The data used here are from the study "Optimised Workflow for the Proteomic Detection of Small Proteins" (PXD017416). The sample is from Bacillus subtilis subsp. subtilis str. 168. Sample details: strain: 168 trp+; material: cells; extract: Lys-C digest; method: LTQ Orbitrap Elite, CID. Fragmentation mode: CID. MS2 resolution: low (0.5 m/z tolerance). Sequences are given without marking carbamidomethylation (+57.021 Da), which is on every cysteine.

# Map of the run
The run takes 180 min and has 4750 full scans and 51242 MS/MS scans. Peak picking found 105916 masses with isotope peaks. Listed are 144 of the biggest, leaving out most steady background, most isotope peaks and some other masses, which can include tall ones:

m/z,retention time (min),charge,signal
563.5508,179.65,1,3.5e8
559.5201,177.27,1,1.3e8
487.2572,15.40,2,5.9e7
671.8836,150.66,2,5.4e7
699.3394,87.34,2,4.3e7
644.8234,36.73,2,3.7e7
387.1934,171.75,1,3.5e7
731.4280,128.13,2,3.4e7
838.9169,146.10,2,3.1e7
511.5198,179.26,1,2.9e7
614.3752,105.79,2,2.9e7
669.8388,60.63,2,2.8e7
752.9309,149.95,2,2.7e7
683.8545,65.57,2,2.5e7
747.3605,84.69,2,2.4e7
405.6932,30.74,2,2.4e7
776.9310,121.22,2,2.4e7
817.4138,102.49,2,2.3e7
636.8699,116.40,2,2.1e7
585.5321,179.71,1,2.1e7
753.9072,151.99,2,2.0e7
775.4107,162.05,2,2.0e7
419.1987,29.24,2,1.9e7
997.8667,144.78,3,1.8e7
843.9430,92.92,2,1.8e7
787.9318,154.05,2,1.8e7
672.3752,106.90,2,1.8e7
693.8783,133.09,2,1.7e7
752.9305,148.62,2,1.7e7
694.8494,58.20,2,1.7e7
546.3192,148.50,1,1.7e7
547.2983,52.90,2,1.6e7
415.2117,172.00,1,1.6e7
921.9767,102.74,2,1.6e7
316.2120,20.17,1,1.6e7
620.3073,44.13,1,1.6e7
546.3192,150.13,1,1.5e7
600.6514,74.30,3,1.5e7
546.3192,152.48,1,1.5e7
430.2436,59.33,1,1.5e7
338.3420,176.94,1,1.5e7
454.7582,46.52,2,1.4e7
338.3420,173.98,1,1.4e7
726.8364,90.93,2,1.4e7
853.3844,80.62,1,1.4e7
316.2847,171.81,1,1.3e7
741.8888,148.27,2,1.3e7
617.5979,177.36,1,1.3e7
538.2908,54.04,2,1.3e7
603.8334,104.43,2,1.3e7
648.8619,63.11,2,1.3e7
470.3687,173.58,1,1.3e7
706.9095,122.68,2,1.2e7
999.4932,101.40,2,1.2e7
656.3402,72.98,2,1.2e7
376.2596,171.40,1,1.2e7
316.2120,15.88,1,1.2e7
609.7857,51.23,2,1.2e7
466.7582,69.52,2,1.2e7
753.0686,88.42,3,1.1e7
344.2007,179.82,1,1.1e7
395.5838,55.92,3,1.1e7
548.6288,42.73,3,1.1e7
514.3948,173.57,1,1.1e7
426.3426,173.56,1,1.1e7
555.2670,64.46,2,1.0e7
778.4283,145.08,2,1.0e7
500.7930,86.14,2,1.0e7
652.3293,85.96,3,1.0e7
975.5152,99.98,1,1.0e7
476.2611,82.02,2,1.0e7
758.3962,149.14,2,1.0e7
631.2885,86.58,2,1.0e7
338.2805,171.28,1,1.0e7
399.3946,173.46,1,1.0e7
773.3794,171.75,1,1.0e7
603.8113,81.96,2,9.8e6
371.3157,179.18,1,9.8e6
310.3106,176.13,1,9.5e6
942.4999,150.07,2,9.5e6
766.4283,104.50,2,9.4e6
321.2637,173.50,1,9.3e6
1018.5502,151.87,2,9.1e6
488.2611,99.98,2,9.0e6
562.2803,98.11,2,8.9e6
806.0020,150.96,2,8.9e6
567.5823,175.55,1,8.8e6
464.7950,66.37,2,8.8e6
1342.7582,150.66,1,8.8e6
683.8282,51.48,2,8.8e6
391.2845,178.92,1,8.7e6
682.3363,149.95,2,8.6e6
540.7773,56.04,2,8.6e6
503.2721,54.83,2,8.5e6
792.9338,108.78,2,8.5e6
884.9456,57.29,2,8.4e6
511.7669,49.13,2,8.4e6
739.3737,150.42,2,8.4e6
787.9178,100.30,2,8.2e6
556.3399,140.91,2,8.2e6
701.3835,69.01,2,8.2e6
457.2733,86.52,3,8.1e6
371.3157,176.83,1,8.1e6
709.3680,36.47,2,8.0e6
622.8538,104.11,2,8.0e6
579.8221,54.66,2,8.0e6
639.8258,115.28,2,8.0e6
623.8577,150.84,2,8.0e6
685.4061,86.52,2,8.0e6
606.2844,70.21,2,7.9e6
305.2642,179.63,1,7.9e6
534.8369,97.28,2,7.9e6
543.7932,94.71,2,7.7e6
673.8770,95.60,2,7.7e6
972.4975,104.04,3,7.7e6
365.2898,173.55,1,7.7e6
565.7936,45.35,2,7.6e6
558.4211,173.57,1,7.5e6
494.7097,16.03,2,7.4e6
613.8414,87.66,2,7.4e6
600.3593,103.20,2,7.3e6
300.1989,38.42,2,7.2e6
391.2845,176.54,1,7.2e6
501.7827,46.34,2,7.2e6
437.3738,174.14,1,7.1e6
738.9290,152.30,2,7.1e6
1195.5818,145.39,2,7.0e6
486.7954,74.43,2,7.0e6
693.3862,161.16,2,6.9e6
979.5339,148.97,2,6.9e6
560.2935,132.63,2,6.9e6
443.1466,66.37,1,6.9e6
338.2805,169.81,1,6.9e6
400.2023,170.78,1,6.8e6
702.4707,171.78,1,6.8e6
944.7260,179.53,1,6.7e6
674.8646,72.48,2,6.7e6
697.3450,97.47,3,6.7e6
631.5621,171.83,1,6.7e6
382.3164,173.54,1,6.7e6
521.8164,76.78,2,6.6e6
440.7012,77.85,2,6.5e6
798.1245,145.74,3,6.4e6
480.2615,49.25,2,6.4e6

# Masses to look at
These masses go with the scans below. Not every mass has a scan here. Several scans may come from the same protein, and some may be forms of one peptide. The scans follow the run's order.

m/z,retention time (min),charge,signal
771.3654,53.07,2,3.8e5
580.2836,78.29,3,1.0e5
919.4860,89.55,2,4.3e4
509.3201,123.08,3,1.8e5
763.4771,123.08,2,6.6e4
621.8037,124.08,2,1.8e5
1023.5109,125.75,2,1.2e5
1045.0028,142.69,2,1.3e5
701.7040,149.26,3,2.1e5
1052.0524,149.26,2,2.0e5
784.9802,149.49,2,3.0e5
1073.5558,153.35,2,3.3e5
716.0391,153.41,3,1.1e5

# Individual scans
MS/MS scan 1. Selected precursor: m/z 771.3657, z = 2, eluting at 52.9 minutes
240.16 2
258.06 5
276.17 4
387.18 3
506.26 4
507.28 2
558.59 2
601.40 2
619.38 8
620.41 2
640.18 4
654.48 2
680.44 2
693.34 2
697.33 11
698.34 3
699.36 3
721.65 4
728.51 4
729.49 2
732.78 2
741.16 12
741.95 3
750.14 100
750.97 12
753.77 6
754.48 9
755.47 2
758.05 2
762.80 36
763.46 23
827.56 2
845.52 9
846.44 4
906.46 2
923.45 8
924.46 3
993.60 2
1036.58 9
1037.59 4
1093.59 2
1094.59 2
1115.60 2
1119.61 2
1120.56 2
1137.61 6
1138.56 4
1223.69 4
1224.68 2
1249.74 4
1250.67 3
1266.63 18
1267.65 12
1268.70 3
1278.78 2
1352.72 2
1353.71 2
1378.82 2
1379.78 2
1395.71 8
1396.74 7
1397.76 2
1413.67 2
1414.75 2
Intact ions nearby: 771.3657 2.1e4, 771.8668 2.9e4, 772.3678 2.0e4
Matches:
1. [Carbamyl]-GYYNRPELTEEK	90%
From: Surfactin synthase subunit 1 (srfAA, P27206)
Marked peaks:
276.17,y2
387.18,y3-H2O
506.26,y4
507.28,y4 iso1
619.38,y5
620.41,y5 iso1
697.33,b5
698.34,b5 iso1
721.65,y11^2
762.80,prec-H2O^2
827.56,y7-H2O
845.52,y7
846.44,y7 iso1
906.46,b7-NH3
923.45,b7
924.46,b7 iso1
1036.58,b8
1037.59,b8 iso1
1119.61,b9-H2O
1120.56,b9-NH3
1137.61,b9
1138.56,b9 iso1
1249.74,b10-NH3
1250.67,b10-NH3 iso1
1266.63,b10
1267.65,b10 iso1
1395.71,b11
1396.74,b11 iso1

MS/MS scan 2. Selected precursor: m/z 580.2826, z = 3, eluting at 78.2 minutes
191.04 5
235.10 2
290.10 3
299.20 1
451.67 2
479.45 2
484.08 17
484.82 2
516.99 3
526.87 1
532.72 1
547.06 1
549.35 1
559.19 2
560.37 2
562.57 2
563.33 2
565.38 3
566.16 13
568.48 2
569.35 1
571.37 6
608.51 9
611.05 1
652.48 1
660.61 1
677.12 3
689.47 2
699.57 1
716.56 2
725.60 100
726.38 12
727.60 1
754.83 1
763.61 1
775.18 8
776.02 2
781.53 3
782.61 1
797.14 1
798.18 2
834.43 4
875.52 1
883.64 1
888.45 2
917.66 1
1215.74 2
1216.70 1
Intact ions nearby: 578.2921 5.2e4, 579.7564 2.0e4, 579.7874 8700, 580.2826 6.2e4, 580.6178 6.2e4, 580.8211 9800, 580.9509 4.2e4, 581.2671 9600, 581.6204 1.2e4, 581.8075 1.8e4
Matches:
1. [Carbamyl]-FVPHPFTSGERMYK	85%
From: Surfactin synthase subunit 1 (srfAA, P27206)
Marked peaks:
191.04,b1
290.10,b2
451.67,y11^3
484.08,y12^3
516.99,y13^3
608.51,y10^2
677.12,y11^2
725.60,y12^2
775.18,y13^2

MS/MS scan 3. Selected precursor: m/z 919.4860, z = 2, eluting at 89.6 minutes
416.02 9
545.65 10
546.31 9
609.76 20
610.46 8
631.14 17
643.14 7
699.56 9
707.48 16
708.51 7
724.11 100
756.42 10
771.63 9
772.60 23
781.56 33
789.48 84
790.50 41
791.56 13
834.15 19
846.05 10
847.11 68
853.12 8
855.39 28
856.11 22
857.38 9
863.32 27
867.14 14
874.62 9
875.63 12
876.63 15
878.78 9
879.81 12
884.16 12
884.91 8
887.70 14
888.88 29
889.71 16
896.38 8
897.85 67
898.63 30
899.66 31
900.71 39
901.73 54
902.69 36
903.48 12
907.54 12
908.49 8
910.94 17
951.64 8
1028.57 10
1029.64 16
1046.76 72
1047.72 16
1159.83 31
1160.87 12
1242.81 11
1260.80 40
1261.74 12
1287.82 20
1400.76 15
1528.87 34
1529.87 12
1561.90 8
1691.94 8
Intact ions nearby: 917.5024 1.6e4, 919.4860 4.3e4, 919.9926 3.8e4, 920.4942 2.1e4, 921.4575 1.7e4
Matches:
1. LYDGETLEPLRIQYK	99%
From: Surfactin synthase subunit 1 (srfAA, P27206)
Marked peaks:
631.14,y10^2
707.48,y5
708.51,y5 iso1
724.11,y12^2
781.56,y13^2
863.32,y14^2
910.94,prec-H2O^2
1046.76,y8
1047.72,y8 iso1
1159.83,y9
1160.87,y9 iso1
1242.81,y10-H2O
1260.80,y10
1261.74,y10 iso1
1287.82,b11
1400.76,b12
1528.87,b13
1529.87,b13 iso1
1561.90,y13
1691.94,b14

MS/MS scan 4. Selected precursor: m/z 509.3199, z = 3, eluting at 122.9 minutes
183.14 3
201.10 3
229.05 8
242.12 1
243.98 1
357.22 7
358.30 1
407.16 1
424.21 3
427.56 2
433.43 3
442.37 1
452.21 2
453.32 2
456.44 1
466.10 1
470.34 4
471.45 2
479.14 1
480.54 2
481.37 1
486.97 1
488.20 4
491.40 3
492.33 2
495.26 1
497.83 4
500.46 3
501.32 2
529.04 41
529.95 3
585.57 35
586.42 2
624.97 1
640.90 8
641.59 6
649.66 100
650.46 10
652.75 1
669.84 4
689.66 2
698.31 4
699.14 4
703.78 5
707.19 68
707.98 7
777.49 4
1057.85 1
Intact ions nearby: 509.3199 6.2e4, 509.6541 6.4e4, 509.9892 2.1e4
Matches:
1. IDQLPLFRIGLIK	99%
From: Surfactin synthase subunit 1 (srfAA, P27206)
Marked peaks:
201.10,a2
229.05,b2
357.22,b3
358.30,b3 iso1
433.43,y11^3
470.34,b4
471.45,b4 iso1
480.54,y8^2
529.04,y9^2
585.57,y10^2
649.66,y11^2
707.19,y12^2

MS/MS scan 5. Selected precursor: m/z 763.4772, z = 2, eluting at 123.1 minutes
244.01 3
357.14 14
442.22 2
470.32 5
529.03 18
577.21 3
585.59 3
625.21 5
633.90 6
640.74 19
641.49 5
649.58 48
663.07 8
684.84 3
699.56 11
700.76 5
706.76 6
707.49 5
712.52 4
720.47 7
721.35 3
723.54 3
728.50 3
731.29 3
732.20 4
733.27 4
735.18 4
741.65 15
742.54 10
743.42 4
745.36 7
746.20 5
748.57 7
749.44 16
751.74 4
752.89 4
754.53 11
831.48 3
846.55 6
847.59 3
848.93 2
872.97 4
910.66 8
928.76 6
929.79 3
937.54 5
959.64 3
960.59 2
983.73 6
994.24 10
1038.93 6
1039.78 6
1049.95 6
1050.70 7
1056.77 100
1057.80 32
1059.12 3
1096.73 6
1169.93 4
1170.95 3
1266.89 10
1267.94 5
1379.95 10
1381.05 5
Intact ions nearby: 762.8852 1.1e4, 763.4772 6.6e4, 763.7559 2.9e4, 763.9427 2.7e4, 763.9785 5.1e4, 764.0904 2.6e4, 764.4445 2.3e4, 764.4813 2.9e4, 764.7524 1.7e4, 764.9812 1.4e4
Same neutral mass as scan 4, at another charge and at about the same time. Shared peaks include scan 4's b3, b4, y9^2, y10^2 and y11^2.
Matches:
1. IDQLPLFRIGLIK	99%
From: Surfactin synthase subunit 1 (srfAA, P27206)
Marked peaks:
357.14,b3
470.32,b4
529.03,y9^2
585.59,y10^2
649.58,y11^2
699.56,y6
754.53,prec-H2O^2
846.55,y7
847.59,y7 iso1
959.64,y8
983.73,b8
1039.78,y9-NH3
1056.77,y9
1057.80,y9 iso1
1096.73,b9
1169.93,y10
1170.95,y10 iso1
1266.89,b11
1267.94,b11 iso1
1379.95,b12
1381.05,b12 iso1

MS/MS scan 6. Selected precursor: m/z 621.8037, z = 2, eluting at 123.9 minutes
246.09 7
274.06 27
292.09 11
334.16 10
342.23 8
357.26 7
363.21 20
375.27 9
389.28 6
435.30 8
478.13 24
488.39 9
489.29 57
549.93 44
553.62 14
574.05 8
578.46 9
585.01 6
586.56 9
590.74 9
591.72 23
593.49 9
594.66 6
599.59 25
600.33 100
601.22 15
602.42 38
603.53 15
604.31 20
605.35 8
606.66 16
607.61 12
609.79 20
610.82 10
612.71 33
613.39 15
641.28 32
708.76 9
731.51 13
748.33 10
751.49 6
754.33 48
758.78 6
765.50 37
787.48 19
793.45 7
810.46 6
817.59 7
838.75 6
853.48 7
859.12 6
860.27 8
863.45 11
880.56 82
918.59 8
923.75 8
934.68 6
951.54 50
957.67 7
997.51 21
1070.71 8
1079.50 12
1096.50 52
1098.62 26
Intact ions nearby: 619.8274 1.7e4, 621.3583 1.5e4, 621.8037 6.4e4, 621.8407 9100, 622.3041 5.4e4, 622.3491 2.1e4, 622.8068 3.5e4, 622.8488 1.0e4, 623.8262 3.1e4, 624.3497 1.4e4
Matches:
1. [Carbamyl]-TFADYLNEVK	90%
From: Surfactin synthase subunit 1 (srfAA, P27206)
Marked peaks:
246.09,y2
292.09,b2
357.26,y3-H2O
363.21,b3
375.27,y3
478.13,b4
489.29,y4
549.93,y9^2
602.42,y5
603.53,y5 iso1
612.71,prec-H2O^2
641.28,b5
754.33,b6
765.50,y6
863.45,y7-NH3
880.56,y7
951.54,y8
997.51,b8
1079.50,b9-NH3
1096.50,b9
1098.62,y9

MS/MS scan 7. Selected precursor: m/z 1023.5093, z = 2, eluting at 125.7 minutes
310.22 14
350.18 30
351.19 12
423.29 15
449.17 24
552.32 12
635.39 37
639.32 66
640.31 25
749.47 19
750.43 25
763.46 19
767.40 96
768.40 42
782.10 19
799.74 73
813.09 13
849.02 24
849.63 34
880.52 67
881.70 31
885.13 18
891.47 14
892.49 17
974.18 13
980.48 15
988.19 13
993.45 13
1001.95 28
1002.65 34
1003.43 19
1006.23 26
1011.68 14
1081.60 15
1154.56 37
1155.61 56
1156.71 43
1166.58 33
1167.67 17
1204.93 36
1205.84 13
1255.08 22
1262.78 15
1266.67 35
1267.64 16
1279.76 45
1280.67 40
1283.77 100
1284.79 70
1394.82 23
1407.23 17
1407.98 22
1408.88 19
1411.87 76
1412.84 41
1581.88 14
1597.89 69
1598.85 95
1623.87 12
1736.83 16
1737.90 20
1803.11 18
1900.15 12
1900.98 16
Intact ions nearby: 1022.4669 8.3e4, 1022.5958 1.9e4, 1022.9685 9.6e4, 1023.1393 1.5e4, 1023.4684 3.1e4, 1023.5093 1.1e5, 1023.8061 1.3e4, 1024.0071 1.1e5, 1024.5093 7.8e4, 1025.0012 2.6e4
Matches:
1. DYAVWQQQFIQSELYK	90%
From: Surfactin synthase subunit 1 (srfAA, P27206)
Marked peaks:
310.22,y2
350.18,b3
423.29,y3
449.17,b4
552.32,y4
635.39,b5
639.32,y5
640.31,y5 iso1
749.47,y6-H2O
750.43,y6-NH3
763.46,b6
767.40,y6
768.40,y6 iso1
799.74,y12^2
849.02,y13^2
880.52,y7
881.70,y7 iso1
891.47,b7
1155.61,y9
1156.71,y9 iso1
1166.58,b9
1167.67,b9 iso1
1266.67,y10-NH3
1267.64,y10-NH3 iso1
1279.76,b10
1280.67,b10 iso1
1283.77,y10
1284.79,y10 iso1
1394.82,y11-NH3
1411.87,y11
1412.84,y11 iso1
1597.89,y12
1623.87,b13
1736.83,b14
1737.90,b14 iso1

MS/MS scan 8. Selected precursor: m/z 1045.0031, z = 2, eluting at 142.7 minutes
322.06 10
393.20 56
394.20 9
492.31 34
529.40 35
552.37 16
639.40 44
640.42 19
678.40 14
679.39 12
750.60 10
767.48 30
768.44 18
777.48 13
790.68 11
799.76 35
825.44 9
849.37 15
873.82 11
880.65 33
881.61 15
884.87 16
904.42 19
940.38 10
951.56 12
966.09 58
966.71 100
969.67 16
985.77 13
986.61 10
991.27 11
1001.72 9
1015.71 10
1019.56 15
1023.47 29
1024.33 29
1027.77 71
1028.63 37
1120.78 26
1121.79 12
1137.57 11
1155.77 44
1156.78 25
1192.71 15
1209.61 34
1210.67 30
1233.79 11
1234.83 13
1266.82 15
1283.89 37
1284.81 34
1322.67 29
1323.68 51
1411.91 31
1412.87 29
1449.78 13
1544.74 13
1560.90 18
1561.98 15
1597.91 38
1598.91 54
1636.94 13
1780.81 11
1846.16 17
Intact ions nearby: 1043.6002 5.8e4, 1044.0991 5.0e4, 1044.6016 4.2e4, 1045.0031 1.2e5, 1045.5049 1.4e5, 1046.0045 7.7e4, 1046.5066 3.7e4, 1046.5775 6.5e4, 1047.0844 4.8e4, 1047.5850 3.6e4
Compared with scan 7, this peptide measures about 42.99 Da heavier. Recurring here: scan 7's y6, y7, y9, y10, y11, y12, y12^2 and y13^2. Moved by the same mass: that scan's b3 to 393.20, b4 to 492.31, b5 to 678.40, b9 to 1209.61, b10 to 1322.67.
Matches:
1. [Carbamyl]-DYAVWQQQFIQSELYK	85%
From: Surfactin synthase subunit 1 (srfAA, P27206)
Marked peaks:
322.06,b2
393.20,b3
394.20,b3 iso1
492.31,b4
552.37,y4
639.40,y5
640.42,y5 iso1
678.40,b5
767.48,y6
768.44,y6 iso1
790.68,y12-H2O^2
799.76,y12^2
849.37,y13^2
880.65,y7
881.61,y7 iso1
884.87,y14^2
966.09,y15^2
1027.77,y8
1028.63,y8 iso1
1155.77,y9
1156.78,y9 iso1
1209.61,b9
1210.67,b9 iso1
1266.82,y10-NH3
1283.89,y10
1284.81,y10 iso1
1322.67,b10
1411.91,y11
1412.87,y11 iso1
1597.91,y12

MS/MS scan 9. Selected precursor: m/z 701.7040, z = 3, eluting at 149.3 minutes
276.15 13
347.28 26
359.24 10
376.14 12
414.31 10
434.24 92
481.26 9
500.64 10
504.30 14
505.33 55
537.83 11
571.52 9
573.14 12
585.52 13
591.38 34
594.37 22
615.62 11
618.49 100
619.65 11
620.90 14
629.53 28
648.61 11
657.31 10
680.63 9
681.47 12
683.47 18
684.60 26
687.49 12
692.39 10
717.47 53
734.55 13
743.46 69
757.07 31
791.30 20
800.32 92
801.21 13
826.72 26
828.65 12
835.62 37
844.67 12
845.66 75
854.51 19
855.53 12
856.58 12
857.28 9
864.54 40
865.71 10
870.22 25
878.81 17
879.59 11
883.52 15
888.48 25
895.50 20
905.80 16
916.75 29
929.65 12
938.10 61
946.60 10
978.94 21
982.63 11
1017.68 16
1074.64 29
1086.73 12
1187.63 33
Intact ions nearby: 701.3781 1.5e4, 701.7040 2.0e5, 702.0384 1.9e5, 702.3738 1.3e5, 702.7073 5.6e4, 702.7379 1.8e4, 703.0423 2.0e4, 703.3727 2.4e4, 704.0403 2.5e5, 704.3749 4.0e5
Matches:
1. DLFQSPTVEGLAQVIASAEK	99%
From: Surfactin synthase subunit 1 (srfAA, P27206)
Marked peaks:
276.15,y2
347.28,y3
359.24,y7^2 or b3-NH3
434.24,y4
504.30,b4
505.33,y5
537.83,b10^2
585.52,b11-H2O^2
591.38,b5
594.37,b11^2
618.49,y6
619.65,y6 iso1
620.90,b12-H2O^2
717.47,y7
734.55,b14-H2O^2
743.46,b14^2
757.07,y15^2
800.32,b15^2 or y16^2
826.72,b16-H2O^2
835.62,b16^2
845.66,y8
864.54,y17^2
870.22,b17-H2O^2
888.48,b8
938.10,y18^2
1017.68,b9
1074.64,b10
1086.73,y11
1187.63,b11

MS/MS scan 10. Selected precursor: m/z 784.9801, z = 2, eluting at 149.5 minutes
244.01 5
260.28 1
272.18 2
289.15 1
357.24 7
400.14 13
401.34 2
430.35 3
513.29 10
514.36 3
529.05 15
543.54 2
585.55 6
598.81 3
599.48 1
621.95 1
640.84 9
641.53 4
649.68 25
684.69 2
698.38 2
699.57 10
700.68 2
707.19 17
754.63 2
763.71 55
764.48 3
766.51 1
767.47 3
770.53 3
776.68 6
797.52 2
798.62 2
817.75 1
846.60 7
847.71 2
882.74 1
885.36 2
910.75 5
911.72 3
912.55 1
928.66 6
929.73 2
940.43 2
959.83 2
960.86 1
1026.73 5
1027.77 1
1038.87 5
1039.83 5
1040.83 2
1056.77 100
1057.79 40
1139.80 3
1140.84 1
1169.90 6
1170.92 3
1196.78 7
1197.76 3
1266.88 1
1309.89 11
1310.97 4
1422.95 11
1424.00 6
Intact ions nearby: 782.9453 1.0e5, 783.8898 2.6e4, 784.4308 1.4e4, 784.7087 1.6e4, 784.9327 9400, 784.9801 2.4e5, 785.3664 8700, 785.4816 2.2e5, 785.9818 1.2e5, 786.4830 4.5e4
Relative to scan 5, the neutral mass is about 43.01 Da heavier. Shared peaks include that scan's y6, y7, y8, y9, y9^2, y10, y10^2 and y11^2. Moved by the same mass: scan 5's b3 to 400.14, b4 to 513.29, b8 to 1026.73, b9 to 1139.80, b11 to 1309.89.
Matches:
1. [Carbamyl]-IDQLPLFRIGLIK	85%
From: Surfactin synthase subunit 1 (srfAA, P27206)
Marked peaks:
260.28,y2
272.18,b2
400.14,b3
401.34,b3 iso1
430.35,y4
513.29,b4
514.36,b4 iso1
529.05,y9^2
543.54,y5
585.55,y10^2
649.68,y11^2
699.57,y6
700.68,y6 iso1
707.19,y12^2
846.60,y7
847.71,y7 iso1
959.83,y8
960.86,y8 iso1
1026.73,b8
1027.77,b8 iso1
1039.83,y9-NH3
1040.83,y9-NH3 iso1
1056.77,y9
1057.79,y9 iso1
1139.80,b9
1140.84,b9 iso1
1169.90,y10
1170.92,y10 iso1
1196.78,b10
1197.76,b10 iso1
1309.89,b11
1310.97,b11 iso1
1422.95,b12
1424.00,b12 iso1

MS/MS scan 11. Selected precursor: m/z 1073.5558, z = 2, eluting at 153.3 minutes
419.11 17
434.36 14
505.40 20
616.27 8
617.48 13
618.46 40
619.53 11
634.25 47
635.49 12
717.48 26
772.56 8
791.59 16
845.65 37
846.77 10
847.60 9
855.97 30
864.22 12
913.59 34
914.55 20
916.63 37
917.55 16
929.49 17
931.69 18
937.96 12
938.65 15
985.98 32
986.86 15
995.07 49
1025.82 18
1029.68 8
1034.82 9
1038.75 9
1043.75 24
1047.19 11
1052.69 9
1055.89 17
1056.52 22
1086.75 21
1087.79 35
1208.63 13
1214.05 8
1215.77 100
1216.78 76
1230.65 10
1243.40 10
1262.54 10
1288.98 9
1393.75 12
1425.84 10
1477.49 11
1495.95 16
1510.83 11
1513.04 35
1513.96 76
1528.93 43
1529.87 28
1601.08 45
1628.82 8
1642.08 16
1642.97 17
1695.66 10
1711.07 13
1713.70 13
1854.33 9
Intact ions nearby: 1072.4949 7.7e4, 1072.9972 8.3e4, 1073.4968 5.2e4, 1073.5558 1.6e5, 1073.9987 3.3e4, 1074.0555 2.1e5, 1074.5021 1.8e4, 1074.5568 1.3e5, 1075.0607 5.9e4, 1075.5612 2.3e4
Relative to scan 9, the neutral mass is about 43.01 Da heavier. The peaks in common include scan 9's y4, y5, y6, y7, y8 and y11. Moved by the same mass: that scan's b5 to 634.25, b8 to 931.69, b11 to 1230.65.
Matches:
1. [Carbamyl]-DLFQSPTVEGLAQVIASAEK	85%
From: Surfactin synthase subunit 1 (srfAA, P27206)
Marked peaks:
434.36,y4
505.40,y5
617.48,b5-NH3
618.46,y6
619.53,y6 iso1
634.25,b5
717.48,y7
791.59,y16-H2O^2
845.65,y8
846.77,y8 iso1
913.59,b8-H2O
916.63,y9
917.55,y9 iso1
931.69,b8
1029.68,y10
1086.75,y11
1215.77,y12
1216.78,y12 iso1
1230.65,b11
1495.95,y15-NH3
1510.83,b14-H2O
1513.04,y15
1528.93,b14
1529.87,b14 iso1
1642.08,b15
1642.97,b15 iso1
1711.07,y17-NH3

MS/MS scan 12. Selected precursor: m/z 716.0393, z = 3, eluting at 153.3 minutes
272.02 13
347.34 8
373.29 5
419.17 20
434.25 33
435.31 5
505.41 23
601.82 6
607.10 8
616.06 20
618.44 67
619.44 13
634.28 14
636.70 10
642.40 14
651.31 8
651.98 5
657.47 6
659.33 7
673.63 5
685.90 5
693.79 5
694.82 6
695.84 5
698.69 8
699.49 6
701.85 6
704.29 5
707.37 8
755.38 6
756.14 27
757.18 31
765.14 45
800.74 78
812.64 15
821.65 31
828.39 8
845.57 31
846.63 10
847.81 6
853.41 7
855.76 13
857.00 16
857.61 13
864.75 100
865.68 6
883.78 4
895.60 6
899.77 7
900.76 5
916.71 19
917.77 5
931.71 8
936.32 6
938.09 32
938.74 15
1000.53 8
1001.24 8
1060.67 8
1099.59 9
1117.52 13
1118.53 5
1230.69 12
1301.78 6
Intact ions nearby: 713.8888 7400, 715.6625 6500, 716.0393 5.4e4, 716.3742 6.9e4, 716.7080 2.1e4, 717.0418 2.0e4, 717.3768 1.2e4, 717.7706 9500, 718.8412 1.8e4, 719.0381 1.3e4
Same neutral mass as scan 11, in a different charge state and at about the same time. Recurring here: that scan's b5, b8, b11, y4, y5, y6, y8 and y9.
Matches:
1. [Carbamyl]-DLFQSPTVEGLAQVIASAEK	80%
From: Surfactin synthase subunit 1 (srfAA, P27206), if the peptide is right
Marked peaks:
272.02,b2
347.34,y3
419.17,b3
434.25,y4
435.31,y4 iso1
505.41,y5
607.10,b11-H2O^2
616.06,b11^2
618.44,y6
619.44,y6 iso1
634.28,b5
642.40,b12-H2O^2
651.31,b12^2
756.14,b14-H2O^2
757.18,y15^2
765.14,b14^2
800.74,y16^2
812.64,b15-H2O^2
821.65,b15^2
828.39,y8-NH3
845.57,y8
846.63,y8 iso1
857.00,b16^2
864.75,y17^2
916.71,y9
917.77,y9 iso1
931.71,b8
936.32,b18^2
938.09,y18^2
1000.53,b19^2
1060.67,b9
1099.59,b10-H2O
1117.52,b10
1118.53,b10 iso1
1230.69,b11
1301.78,b12

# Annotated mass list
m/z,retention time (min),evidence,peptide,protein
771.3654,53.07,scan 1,[Carbamyl]-GYYNRPELTEEK,srfAA
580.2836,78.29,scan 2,[Carbamyl]-FVPHPFTSGERMYK,srfAA
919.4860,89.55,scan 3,LYDGETLEPLRIQYK,srfAA
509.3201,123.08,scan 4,IDQLPLFRIGLIK,srfAA
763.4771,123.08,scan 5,IDQLPLFRIGLIK,srfAA
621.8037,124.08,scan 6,[Carbamyl]-TFADYLNEVK,srfAA
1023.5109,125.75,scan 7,DYAVWQQQFIQSELYK,srfAA
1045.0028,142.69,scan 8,[Carbamyl]-DYAVWQQQFIQSELYK,srfAA
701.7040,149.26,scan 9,DLFQSPTVEGLAQVIASAEK,srfAA
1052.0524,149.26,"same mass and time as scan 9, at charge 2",DLFQSPTVEGLAQVIASAEK,srfAA
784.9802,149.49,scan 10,[Carbamyl]-IDQLPLFRIGLIK,srfAA
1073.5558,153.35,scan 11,[Carbamyl]-DLFQSPTVEGLAQVIASAEK,srfAA
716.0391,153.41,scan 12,[Carbamyl]-DLFQSPTVEGLAQVIASAEK (uncertain),"srfAA, if the peptide is right"

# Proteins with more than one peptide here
- Scans 1, 2, 3, 4, 5, 6, 7, 8, 9, 10 and 11: 7 peptides of Surfactin synthase subunit 1 (srfAA, P27206). These scans cover residues 1857-1882, 2067-2086, 2200-2212, 2244-2274 and 2390-2399 of its 3587 residues. Scan 12 may belong here too.